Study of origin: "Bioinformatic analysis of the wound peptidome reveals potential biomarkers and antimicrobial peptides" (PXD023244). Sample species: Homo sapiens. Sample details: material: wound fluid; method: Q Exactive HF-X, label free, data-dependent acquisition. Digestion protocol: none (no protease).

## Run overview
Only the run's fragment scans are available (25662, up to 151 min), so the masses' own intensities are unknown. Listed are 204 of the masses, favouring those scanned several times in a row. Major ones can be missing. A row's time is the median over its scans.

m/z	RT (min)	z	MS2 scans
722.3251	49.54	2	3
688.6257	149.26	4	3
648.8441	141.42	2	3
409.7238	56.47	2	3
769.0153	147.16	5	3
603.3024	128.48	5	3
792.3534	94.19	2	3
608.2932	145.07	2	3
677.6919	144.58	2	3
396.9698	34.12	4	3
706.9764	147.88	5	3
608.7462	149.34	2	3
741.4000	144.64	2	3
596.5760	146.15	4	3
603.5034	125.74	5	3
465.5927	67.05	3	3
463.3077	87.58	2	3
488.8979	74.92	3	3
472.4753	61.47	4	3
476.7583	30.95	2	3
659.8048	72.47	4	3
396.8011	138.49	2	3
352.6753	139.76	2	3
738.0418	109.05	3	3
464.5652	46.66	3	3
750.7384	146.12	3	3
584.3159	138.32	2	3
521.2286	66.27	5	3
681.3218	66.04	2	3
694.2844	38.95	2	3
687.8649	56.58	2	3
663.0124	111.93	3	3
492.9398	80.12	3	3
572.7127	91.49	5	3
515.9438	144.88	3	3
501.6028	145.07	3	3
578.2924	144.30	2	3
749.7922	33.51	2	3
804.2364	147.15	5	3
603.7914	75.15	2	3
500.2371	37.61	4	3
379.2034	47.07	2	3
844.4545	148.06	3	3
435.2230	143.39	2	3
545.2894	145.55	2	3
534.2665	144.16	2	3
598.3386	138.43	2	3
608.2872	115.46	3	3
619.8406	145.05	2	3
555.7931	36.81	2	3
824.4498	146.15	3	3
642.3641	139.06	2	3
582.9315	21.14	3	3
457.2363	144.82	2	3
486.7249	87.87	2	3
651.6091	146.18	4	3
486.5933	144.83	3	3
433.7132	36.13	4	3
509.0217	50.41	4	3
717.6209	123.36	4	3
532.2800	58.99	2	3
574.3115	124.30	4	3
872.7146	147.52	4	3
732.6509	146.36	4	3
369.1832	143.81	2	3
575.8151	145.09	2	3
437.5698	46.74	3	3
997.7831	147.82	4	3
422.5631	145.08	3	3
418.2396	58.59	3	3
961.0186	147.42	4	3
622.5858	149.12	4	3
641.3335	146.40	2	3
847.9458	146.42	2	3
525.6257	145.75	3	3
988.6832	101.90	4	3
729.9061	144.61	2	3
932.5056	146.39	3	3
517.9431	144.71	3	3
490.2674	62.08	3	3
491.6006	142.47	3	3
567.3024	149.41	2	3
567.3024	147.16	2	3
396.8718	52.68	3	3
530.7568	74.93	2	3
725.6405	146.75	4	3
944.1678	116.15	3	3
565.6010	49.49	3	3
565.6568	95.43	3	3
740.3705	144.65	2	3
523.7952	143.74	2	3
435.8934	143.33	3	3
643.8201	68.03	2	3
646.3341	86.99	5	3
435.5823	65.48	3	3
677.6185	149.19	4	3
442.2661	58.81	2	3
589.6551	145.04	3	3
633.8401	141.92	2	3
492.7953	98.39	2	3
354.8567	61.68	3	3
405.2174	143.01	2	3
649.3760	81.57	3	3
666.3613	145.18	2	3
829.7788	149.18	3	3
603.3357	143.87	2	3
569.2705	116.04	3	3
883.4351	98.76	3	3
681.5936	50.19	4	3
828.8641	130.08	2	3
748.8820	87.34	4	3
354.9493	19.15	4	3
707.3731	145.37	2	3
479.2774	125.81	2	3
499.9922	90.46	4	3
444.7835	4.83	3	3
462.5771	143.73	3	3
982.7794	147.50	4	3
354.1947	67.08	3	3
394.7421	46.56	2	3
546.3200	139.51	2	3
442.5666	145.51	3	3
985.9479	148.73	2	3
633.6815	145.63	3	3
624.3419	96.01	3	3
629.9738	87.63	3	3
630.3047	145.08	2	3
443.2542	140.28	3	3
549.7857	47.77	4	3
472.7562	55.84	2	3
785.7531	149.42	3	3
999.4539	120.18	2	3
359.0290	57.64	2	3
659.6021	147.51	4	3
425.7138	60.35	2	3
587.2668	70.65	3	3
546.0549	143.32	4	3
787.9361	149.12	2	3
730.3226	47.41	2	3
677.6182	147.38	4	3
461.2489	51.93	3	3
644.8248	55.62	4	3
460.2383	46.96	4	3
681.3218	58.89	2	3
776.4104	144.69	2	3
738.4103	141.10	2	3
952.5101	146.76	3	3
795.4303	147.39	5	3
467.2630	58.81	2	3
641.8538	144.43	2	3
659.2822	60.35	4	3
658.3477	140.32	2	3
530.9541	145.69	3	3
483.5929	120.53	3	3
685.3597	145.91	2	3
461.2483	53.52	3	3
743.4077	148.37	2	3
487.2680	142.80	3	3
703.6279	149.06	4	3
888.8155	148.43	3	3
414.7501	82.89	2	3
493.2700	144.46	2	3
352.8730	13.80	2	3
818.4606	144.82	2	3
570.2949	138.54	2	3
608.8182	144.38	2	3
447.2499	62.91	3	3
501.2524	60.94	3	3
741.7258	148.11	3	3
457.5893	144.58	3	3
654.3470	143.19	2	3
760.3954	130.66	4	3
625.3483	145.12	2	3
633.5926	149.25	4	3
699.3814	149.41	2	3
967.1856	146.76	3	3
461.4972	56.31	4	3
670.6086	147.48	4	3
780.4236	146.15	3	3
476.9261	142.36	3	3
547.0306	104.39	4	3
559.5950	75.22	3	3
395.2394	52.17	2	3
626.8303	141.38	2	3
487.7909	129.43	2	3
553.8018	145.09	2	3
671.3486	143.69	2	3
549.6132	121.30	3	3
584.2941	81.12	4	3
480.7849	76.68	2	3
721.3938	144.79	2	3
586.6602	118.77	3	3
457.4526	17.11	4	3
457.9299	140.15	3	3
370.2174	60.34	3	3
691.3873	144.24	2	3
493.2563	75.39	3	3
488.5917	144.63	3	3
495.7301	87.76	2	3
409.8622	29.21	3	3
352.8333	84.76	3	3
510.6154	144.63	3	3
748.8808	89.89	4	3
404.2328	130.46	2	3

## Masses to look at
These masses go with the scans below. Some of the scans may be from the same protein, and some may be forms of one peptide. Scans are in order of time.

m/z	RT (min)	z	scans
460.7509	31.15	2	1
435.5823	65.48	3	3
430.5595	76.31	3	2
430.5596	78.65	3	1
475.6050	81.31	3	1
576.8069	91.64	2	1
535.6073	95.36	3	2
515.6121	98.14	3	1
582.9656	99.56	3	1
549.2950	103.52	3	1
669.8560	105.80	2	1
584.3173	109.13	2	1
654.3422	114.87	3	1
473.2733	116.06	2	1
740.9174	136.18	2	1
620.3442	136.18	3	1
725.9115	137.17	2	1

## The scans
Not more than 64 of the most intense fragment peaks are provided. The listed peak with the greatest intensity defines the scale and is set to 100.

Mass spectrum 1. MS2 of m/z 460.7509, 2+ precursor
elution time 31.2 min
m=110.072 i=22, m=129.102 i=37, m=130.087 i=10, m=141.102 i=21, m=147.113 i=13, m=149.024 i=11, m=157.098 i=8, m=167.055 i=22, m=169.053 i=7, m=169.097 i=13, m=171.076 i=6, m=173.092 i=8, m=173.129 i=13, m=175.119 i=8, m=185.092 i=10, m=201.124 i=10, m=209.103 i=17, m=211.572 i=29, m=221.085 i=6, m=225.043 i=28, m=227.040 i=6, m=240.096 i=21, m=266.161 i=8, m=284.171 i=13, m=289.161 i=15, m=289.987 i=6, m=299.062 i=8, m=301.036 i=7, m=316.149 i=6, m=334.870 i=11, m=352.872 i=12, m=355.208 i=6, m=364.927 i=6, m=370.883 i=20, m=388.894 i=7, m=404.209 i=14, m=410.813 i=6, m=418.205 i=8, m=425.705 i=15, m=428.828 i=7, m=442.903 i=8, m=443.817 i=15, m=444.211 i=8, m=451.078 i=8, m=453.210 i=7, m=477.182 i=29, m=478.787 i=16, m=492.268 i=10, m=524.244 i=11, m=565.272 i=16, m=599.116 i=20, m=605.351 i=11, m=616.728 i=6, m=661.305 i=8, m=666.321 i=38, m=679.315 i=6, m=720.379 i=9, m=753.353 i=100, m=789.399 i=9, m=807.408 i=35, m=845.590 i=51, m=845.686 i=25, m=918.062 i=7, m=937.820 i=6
Fragment ions: y1 = 147.11, y2 = 284.17, y3 = 355.21, y4 = 492.27, y5 = 605.35, y6 = 720.38, y7 = 807.41, y7^2+ = 404.21, b2 = 201.12, b3 = 316.15, y1-18 = 129.10, y1-17 = 130.09, y2-18 = 266.16, y7-18 = 789.40, a2 = 173.13, imm(H) = 110.07
First choice: LSDLHAHK, 0.99

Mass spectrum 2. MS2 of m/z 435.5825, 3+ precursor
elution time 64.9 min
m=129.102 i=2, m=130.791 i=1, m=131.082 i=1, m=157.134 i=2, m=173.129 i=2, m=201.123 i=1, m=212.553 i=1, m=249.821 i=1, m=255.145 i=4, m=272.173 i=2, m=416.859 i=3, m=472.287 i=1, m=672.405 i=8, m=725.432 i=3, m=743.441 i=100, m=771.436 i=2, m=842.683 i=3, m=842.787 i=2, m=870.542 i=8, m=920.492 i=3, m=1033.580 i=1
Fragment ions: y8 = 920.49, y9 = 1033.58, b2 = 201.12, a2 = 173.13
First choice: LSALSDLHAHKL, 0.90

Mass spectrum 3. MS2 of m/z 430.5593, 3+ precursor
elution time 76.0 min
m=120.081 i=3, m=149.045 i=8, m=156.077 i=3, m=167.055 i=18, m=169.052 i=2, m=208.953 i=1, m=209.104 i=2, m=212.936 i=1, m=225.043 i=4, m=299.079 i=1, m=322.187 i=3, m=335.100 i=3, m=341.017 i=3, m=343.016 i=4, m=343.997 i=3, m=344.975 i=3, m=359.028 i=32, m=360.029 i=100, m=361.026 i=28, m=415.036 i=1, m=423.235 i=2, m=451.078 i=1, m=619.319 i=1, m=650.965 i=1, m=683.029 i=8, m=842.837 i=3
Fragment ions: y1 = 156.08, y4 = 423.24, b2 = 209.10, b3 = 322.19, b6 = 619.32, imm(F) = 120.08
First choice: AHLPAEFTPAVH, 0.90

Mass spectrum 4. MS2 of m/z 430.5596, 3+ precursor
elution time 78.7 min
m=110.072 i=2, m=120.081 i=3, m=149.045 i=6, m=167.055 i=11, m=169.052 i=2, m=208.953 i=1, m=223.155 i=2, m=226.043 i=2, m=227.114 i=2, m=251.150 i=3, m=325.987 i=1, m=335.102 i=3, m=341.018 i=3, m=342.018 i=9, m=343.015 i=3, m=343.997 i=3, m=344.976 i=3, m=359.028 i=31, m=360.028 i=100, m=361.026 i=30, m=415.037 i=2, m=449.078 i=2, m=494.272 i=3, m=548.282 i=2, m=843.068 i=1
Fragment ions: y2 = 227.11, y5 = 494.27, b2 = 251.15, b5 = 548.28, a2 = 223.16, imm(H) = 110.07, imm(F) = 120.08
First choice: HLPAEFTPAVHA, 0.90

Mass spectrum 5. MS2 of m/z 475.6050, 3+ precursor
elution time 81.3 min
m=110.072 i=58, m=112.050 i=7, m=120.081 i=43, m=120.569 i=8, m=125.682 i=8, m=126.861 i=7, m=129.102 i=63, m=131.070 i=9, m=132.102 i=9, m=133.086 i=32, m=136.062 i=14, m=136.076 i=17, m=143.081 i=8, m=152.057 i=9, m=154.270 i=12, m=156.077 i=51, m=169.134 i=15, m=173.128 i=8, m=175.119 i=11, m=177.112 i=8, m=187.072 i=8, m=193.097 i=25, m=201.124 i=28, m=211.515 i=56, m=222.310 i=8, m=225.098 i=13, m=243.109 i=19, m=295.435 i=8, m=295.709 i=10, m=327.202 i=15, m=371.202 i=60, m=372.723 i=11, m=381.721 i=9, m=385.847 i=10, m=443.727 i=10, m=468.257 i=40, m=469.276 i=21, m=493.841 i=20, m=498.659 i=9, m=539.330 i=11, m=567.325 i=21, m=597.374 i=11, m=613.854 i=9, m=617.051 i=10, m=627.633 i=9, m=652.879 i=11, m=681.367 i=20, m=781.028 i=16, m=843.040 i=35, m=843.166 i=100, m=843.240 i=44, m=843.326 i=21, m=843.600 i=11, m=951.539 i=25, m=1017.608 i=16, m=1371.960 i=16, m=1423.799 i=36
Fragment ions: y1 = 156.08, y2 = 243.11, y4 = 469.28, y5 = 597.37, y6^2+ = 372.72, b3 = 371.20, b4 = 468.26, b5 = 567.33, b6 = 681.37, y2-18 = 225.10, b2-17^2+ = 120.08, a5 = 539.33, imm(H) = 110.07
First choice: RVDPVNFKLLSH, 0.99

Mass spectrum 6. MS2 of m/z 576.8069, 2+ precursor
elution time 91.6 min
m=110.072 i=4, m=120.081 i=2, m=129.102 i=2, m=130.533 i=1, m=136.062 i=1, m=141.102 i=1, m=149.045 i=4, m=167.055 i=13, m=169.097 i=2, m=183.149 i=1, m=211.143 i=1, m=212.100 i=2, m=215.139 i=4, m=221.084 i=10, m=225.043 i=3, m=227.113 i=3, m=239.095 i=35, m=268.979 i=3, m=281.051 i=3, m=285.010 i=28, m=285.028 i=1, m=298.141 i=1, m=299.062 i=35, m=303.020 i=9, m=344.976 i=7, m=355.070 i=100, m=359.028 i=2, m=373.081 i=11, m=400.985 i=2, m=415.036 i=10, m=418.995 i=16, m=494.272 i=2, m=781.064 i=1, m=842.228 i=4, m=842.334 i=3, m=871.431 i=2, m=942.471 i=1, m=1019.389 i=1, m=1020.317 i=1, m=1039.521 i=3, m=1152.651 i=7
Fragment ions: y2 = 227.11, y5 = 494.27, y8 = 871.43, y9 = 942.47, y10 = 1039.52, b2 = 211.14, a2 = 183.15, imm(H) = 110.07, imm(F) = 120.08
First choice: LPAEFTPAVHA, 0.90

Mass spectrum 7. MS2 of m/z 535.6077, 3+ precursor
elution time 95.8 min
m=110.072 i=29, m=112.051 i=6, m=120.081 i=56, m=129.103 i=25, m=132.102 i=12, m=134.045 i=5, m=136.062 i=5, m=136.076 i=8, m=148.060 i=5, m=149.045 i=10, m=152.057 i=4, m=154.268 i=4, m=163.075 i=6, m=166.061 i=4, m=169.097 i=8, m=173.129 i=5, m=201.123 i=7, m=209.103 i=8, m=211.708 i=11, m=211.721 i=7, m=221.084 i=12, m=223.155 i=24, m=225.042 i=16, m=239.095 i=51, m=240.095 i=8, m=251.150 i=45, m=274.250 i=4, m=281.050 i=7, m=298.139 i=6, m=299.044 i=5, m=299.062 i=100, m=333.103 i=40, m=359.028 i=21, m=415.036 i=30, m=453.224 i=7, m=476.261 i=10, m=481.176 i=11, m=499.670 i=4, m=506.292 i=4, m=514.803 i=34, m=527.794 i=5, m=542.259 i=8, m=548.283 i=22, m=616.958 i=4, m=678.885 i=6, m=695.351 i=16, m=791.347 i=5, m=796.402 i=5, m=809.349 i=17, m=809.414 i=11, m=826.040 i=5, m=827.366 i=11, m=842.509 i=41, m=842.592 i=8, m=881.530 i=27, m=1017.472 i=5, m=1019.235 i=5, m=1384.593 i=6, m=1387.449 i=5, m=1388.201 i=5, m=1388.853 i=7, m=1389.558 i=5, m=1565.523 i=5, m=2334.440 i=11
Compared with scan 4, the neutral mass is about 315.14 Da heavier. Shared peaks include scan 4's b2 and b5. Moved by the same mass: scan 4's y2 to 542.26 (y5 here), y5 to 809.41 (y8 here).
Fragment ions: y1 = 134.05, y5 = 542.26, y8 = 809.41, b2 = 251.15, b5 = 548.28, b6 = 695.35, b7 = 796.40, a2 = 223.16, int. PAE = 298.14, int. PAVHA = 476.26, imm(H) = 110.07, imm(F) = 120.08
First choice: HLPAEFTPAVHASLD, 0.90

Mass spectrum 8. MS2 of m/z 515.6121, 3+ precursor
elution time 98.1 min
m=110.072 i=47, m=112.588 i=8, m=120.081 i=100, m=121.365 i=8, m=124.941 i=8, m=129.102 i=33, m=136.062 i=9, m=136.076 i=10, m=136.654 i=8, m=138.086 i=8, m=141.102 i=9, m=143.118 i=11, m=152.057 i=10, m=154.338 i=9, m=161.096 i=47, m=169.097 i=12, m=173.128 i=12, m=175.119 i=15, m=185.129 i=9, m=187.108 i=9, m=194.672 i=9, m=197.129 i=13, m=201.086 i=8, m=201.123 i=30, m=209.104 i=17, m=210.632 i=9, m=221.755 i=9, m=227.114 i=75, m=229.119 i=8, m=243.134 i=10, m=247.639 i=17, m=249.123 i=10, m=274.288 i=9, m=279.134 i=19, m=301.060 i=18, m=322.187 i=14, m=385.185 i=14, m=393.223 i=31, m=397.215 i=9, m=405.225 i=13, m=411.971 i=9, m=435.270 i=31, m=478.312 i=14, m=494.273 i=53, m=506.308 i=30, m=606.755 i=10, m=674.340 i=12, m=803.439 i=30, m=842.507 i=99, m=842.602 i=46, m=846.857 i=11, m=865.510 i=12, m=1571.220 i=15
Against scan 4, the neutral mass is about 255.16 Da heavier. Shared peaks include that scan's y2 and y5. Shifted by that mass: scan 4's b2 to 506.31 (b5 here), b5 to 803.44 (b8 here).
Fragment ions: y2 = 227.11, y4 = 397.22, y5 = 494.27, y5^2+ = 247.64, b2 = 185.13, b4 = 393.22, b5 = 506.31, b8 = 803.44, y2-18 = 209.10, a5 = 478.31, int. AHL = 322.19, int. PAVH = 405.23, imm(H) = 110.07, imm(F) = 120.08
First choice: LAAHLPAEFTPAVHA, 0.99

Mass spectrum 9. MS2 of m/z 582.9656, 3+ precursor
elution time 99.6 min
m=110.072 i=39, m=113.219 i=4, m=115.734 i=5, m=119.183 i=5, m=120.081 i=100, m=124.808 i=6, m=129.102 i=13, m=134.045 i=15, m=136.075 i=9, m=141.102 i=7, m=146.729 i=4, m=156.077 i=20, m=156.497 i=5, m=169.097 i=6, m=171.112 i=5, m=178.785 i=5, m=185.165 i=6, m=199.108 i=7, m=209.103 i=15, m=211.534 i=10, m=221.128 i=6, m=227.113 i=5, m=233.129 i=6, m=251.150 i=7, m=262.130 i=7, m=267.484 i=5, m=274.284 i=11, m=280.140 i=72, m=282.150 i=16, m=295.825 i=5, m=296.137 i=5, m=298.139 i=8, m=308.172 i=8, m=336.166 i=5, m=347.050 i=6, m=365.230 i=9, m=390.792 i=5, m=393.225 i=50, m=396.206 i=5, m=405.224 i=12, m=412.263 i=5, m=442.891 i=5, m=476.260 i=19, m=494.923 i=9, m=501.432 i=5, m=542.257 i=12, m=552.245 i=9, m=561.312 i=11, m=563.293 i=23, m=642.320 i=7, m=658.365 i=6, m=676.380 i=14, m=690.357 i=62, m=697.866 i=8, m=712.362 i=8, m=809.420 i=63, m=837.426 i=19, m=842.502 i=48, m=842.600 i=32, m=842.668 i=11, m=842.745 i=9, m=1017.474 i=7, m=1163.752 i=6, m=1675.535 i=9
Compared with scan 7, this peptide measures about 142.07 Da heavier. Recurring here: that scan's y1, y5 and y8. Shifted by that mass: that scan's b2 to 393.23 (b4 here), b5 to 690.36 (b7 here), b6 to 837.43 (b8 here).
Fragment ions: y1 = 134.05, y5 = 542.26, y7 = 712.36, y8 = 809.42, b3 = 280.14, b4 = 393.23, b6 = 561.31, b7 = 690.36, b8 = 837.43, y8-18^2+ = 396.21, b3-18 = 262.13, a4 = 365.23, int. PA-28 = 141.10, int. PA = 169.10, int. AV = 171.11, int. TP = 199.11, int. AH = 209.10, int. HL = 251.15, int. HAS = 296.14, int. PAE = 298.14, int. AVH = 308.17, int. PAVH = 405.22, int. PAVHA = 476.26, int. PAVHAS = 563.29, imm(H) = 110.07, imm(F) = 120.08
First choice: AAHLPAEFTPAVHASLD, 0.99

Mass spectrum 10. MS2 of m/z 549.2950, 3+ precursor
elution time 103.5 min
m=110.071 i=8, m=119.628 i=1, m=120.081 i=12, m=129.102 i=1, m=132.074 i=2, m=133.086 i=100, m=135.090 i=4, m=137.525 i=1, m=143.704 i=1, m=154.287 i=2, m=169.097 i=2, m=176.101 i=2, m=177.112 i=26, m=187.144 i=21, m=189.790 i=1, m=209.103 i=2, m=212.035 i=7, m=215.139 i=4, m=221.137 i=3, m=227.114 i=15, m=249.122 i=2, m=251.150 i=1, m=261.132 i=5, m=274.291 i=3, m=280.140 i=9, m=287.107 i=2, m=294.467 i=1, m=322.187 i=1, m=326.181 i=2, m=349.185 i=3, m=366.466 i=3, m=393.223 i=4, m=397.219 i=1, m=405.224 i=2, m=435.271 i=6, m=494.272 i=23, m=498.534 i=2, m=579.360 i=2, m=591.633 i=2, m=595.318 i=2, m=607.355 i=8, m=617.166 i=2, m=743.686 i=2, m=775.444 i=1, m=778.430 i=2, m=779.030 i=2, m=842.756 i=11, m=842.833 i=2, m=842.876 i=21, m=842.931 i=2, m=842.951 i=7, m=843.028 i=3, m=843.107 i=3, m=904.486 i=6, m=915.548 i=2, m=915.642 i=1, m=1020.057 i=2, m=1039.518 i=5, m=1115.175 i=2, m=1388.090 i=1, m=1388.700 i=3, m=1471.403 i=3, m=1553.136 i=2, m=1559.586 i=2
Compared with scan 8, the neutral mass is about 101.05 Da heavier. Shared peaks include scan 8's y2 and y4. Moved by the same mass: that scan's b4 to 494.27 (b5 here), b5 to 607.36 (b6 here), b8 to 904.49 (b9 here), y5 to 595.32 (y6 here).
Fragment ions: y2 = 227.11, y3 = 326.18, y4 = 397.22, y6 = 595.32, y10 = 1039.52, b2 = 215.14, b5 = 494.27, b6 = 607.36, b8 = 775.44, b9 = 904.49, y2-18 = 209.10, a2 = 187.14, a6 = 579.36, int. AAH = 280.14, int. AHL = 322.19, int. LAAH = 393.22, int. PAVH = 405.22, imm(H) = 110.07, imm(F) = 120.08
First choice: TLAAHLPAEFTPAVHA, 0.99

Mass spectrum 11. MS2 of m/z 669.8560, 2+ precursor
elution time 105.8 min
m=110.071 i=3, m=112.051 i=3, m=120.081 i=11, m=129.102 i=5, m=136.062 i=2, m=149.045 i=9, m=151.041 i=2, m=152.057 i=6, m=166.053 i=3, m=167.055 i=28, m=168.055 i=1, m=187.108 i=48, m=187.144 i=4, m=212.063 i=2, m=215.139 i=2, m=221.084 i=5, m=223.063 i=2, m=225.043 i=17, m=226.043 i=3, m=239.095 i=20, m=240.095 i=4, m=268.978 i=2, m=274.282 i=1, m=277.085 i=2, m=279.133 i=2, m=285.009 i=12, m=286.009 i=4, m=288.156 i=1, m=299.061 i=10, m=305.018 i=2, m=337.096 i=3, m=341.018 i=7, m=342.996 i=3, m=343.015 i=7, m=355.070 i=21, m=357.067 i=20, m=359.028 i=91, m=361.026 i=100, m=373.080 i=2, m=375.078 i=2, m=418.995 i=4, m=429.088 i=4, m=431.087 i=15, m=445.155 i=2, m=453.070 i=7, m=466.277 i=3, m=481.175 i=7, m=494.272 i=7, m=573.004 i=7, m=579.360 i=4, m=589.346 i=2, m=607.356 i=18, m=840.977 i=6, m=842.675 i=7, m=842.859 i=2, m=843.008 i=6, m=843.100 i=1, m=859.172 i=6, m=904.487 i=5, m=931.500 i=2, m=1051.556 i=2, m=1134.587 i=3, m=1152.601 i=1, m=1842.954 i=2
Against scan 10, this peptide measures about 307.17 Da lighter. Shared peaks include that scan's b2, b5, b6 and b9. Moved by the same mass: that scan's y6 to 288.16 (y3 here).
Fragment ions: y2 = 187.11, y3 = 288.16, b2 = 215.14, b5 = 494.27, b6 = 607.36, b9 = 904.49, b10 = 1051.56, b11 = 1152.60, b6-18 = 589.35, b11-18 = 1134.59, a2 = 187.14, a5 = 466.28, a6 = 579.36, imm(H) = 110.07, imm(F) = 120.08
First choice: TLAAHLPAEFTPA, 0.99

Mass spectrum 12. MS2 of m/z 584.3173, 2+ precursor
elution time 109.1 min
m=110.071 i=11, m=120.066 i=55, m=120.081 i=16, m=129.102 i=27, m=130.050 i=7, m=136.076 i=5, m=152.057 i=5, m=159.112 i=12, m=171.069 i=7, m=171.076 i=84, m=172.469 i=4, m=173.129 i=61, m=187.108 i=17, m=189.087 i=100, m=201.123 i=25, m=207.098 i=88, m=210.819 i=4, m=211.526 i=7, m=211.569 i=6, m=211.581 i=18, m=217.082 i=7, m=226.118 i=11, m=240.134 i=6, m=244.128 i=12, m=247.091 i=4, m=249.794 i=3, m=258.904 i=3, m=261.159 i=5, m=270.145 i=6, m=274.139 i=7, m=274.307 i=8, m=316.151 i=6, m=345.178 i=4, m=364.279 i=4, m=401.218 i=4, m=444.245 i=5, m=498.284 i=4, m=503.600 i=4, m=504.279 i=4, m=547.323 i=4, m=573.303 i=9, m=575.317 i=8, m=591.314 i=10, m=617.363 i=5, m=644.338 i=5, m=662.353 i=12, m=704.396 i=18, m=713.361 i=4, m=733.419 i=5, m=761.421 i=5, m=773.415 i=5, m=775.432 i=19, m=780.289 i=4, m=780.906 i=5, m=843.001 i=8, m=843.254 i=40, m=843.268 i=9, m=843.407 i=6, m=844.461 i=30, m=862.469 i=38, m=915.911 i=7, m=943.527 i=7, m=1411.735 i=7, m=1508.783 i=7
Fragment ions: y1 = 120.07, y2 = 207.10, b2 = 201.12, b3 = 316.15, b4 = 444.25, b5 = 591.31, b6 = 704.40, b7 = 775.43, b8 = 862.47, y2-18 = 189.09, b5-18 = 573.30, b8-18 = 844.46, b9-18 = 943.53, a2 = 173.13, precursor-18^2+ = 575.32, int. SV-28 = 159.11, int. SV = 187.11, int. DK = 244.13, int. FL = 261.16, int. SVS = 274.14, int. ASVS = 345.18, int. LDKF = 504.28, imm(F) = 120.08
First choice: SLDKFLASVST, 0.99

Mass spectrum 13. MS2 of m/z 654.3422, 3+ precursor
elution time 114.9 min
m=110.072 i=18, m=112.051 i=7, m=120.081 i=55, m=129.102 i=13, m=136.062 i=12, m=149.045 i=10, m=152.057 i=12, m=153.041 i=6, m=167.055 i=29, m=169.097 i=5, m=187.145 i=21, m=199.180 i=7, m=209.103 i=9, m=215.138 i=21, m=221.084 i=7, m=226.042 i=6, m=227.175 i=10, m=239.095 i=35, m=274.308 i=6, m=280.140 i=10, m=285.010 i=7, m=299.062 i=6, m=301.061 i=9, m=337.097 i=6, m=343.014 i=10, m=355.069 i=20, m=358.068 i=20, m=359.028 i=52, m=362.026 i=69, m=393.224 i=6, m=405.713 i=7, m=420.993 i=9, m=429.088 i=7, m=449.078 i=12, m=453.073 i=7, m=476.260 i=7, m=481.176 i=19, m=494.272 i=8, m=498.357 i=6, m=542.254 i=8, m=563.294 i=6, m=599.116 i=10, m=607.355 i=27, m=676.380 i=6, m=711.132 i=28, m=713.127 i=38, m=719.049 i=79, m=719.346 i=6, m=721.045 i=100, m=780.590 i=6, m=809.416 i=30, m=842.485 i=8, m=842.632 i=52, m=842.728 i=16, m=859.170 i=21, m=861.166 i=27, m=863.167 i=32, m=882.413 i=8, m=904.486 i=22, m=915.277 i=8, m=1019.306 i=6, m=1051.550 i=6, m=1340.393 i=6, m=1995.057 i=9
Compared with scan 9, the neutral mass is about 214.13 Da heavier. The peaks in common include that scan's y5 and y8. Moved by the same mass: scan 9's b3 to 494.27 (b5 here), b4 to 607.36 (b6 here), b7 to 904.49 (b9 here), b8 to 1051.55 (b10 here).
Fragment ions: y5 = 542.25, y8 = 809.42, b2 = 215.14, b5 = 494.27, b6 = 607.36, b9 = 904.49, b10 = 1051.55, b5-18 = 476.26, a2 = 187.15, imm(H) = 110.07, imm(F) = 120.08
First choice: TLAAHLPAEFTPAVHASLD, 0.90

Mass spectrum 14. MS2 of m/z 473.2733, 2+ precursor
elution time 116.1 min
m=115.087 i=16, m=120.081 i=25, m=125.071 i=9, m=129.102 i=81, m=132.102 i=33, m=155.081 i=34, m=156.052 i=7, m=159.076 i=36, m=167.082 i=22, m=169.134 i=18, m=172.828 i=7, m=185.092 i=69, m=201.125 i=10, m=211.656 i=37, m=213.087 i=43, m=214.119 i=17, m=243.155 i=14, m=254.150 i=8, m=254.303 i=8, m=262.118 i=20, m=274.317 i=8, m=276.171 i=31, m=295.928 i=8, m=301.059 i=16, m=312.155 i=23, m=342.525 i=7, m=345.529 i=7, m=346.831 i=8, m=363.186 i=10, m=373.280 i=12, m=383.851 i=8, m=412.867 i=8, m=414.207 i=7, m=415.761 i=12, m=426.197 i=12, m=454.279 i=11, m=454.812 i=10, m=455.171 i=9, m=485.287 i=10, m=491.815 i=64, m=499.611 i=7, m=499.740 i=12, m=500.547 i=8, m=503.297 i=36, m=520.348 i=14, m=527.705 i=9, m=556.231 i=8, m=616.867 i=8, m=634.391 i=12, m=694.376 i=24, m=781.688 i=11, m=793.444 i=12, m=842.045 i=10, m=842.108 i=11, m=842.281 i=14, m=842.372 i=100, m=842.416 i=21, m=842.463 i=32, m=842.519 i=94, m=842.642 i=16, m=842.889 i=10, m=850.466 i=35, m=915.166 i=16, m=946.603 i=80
Fragment ions: y1 = 132.10, y3 = 373.28, y4 = 520.35, y5 = 634.39, y7^2+ = 415.76, b2 = 213.09, b3 = 312.16, b4 = 426.20, a2 = 185.09, imm(F) = 120.08
First choice: DPVNFKLL, 0.99

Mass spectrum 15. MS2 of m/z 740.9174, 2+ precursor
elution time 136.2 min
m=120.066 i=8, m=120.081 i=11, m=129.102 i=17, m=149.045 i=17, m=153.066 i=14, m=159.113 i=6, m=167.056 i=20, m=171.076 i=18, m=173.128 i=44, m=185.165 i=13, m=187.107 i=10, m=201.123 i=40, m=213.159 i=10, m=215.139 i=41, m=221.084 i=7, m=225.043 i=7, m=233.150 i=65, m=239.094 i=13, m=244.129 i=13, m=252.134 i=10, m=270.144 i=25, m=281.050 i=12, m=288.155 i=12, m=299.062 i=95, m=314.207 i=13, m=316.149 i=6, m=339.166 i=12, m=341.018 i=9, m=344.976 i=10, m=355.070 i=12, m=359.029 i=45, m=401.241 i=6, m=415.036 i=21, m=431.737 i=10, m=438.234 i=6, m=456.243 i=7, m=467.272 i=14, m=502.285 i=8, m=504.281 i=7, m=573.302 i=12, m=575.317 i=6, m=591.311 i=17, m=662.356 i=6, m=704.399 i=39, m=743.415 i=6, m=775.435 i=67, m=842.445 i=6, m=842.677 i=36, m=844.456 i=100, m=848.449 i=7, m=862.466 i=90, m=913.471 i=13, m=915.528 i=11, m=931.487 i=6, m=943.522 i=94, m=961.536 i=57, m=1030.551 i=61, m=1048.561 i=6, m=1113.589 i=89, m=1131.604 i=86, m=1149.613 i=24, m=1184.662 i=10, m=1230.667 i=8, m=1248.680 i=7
Against scan 12, this peptide measures about 313.20 Da heavier. Shared peaks include that scan's b2, b3, b5, b6, b7, b8 and y1.
Fragment ions: y1 = 120.07, y2 = 233.15, b2 = 201.12, b3 = 316.15, b5 = 591.31, b6 = 704.40, b7 = 775.44, b8 = 862.47, b8^2+ = 431.74, b9 = 961.54, b10 = 1048.56, b11 = 1149.61, b12 = 1248.68, y2-18 = 215.14, y3-18 = 314.21, y5-18 = 502.29, b5-18 = 573.30, b8-18 = 844.46, b9-18 = 943.52, b10-18 = 1030.55, b11-18 = 1131.60, b12-18 = 1230.67, a2 = 173.13, a3 = 288.16, int. SV-28 = 159.11, int. VL-28 = 185.17, int. SV = 187.11, int. VL = 213.16, int. DK = 244.13, int. STVL = 401.24, int. LDKF = 504.28, imm(F) = 120.08
First choice: SLDKFLASVSTVLT, 0.99

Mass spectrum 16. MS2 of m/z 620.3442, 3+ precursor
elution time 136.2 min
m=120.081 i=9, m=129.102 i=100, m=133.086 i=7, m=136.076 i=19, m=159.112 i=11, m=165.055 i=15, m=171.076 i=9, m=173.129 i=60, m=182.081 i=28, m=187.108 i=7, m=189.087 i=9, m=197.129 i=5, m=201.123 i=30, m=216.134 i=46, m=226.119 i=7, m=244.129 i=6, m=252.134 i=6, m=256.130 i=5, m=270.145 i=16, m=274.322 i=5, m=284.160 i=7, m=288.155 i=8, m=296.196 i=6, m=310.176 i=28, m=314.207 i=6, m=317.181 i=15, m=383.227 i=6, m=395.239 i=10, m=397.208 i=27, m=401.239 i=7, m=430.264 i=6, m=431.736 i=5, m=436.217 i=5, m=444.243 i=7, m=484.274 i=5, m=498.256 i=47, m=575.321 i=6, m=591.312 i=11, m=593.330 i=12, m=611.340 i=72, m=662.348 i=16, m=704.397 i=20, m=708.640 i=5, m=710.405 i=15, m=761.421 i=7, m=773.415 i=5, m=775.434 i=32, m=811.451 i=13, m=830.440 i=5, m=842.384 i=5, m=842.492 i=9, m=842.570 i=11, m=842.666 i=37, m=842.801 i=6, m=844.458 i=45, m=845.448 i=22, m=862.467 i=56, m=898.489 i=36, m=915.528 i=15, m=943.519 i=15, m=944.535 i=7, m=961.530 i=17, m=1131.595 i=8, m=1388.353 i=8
Relative to scan 15, the neutral mass is about 378.19 Da heavier. Shared peaks include scan 15's b2, b5, b6, b7, b8, b8^2+ and b9. Moved by the same mass: scan 15's y1 to 498.26 (y4 here), y2 to 611.34 (y5 here).
Fragment ions: y1 = 182.08, y2 = 310.18, y3 = 397.21, y4 = 498.26, y5 = 611.34, y6 = 710.41, y7 = 811.45, y8 = 898.49, b2 = 201.12, b4 = 444.24, b5 = 591.31, b6 = 704.40, b7 = 775.43, b8 = 862.47, b8^2+ = 431.74, b9 = 961.53, y5-18 = 593.33, b8-18 = 844.46, b9-18 = 943.52, b11-18 = 1131.60, a2 = 173.13, a3 = 288.16, int. SV-28 = 159.11, int. ST-18 = 171.08, int. SV = 187.11, int. ST = 189.09, int. SK = 216.13, int. DK = 244.13, int. TVL-18 = 296.20, int. TVL = 314.21, int. TSK = 317.18, int. STVL = 401.24, int. LTSK = 430.26, imm(F) = 120.08, imm(Y) = 136.08
First choice: SLDKFLASVSTVLTSKY, 0.99

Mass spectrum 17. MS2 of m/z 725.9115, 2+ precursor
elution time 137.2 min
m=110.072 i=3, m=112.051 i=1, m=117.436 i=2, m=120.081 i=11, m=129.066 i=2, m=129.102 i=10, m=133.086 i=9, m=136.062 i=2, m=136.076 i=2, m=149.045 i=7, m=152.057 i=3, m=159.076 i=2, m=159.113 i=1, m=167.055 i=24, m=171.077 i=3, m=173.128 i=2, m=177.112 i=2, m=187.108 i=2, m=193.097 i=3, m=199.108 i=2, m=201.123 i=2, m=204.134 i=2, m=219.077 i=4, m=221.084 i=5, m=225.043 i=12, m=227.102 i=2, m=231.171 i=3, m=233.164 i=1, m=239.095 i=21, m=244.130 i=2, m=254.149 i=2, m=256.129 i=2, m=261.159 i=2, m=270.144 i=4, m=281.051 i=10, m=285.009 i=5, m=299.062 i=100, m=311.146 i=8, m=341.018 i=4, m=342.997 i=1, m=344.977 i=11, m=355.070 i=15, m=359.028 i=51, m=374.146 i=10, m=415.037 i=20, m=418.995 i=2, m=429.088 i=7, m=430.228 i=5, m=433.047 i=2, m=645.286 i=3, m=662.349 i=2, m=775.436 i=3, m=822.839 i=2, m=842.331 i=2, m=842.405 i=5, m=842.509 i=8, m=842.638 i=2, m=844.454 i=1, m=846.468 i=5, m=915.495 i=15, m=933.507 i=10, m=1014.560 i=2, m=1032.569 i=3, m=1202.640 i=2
Fragment ions: y2 = 231.17, b2 = 159.08, b6 = 662.35, b7 = 775.44, b8 = 846.47, b9 = 933.51, b10 = 1032.57, b3-18 = 254.15, b9-18 = 915.50, b10-18 = 1014.56, b12-18 = 1202.64, imm(F) = 120.08
First choice: ASLDKFLASVSTVL, 0.90

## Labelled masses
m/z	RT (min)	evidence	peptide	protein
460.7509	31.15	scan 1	LSDLHAHK	HBA1 (or a close relative)
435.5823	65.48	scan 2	LSALSDLHAHKL	HBA1 (or a close relative)
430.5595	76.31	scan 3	AHLPAEFTPAVH	HBA1 (or a close relative)
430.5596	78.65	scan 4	HLPAEFTPAVHA	HBA1 (or a close relative)
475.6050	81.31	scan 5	RVDPVNFKLLSH	HBA1 (or a close relative)
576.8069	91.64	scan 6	LPAEFTPAVHA	HBA1 (or a close relative)
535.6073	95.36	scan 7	HLPAEFTPAVHASLD	HBA1 (or a close relative)
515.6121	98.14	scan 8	LAAHLPAEFTPAVHA	HBA1 (or a close relative)
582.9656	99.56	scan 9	AAHLPAEFTPAVHASLD	HBA1 (or a close relative)
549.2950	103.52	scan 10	TLAAHLPAEFTPAVHA	HBA1 (or a close relative)
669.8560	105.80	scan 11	TLAAHLPAEFTPA	HBA1 (or a close relative)
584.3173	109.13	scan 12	SLDKFLASVST	HBA1 (or a close relative)
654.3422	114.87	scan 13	TLAAHLPAEFTPAVHASLD	HBA1 (or a close relative)
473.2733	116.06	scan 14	DPVNFKLL	HBA1 (or a close relative)
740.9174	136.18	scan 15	SLDKFLASVSTVLT	HBA1 (or a close relative)
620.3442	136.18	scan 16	SLDKFLASVSTVLTSKY	HBA1 (or a close relative)
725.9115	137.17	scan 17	ASLDKFLASVSTVL	HBA1 (or a close relative)

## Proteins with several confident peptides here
- Scans 1, 2, 3, 4, 5, 6, 7, 8, 9, 10, 11, 12, 13, 14, 15, 16 and 17: 17 peptides of Hemoglobin subunit alpha (HBA1, P69905). These scans cover residues 81-104 and 109-141 of its 142 residues. 2 of the peptides could also come from a close relative.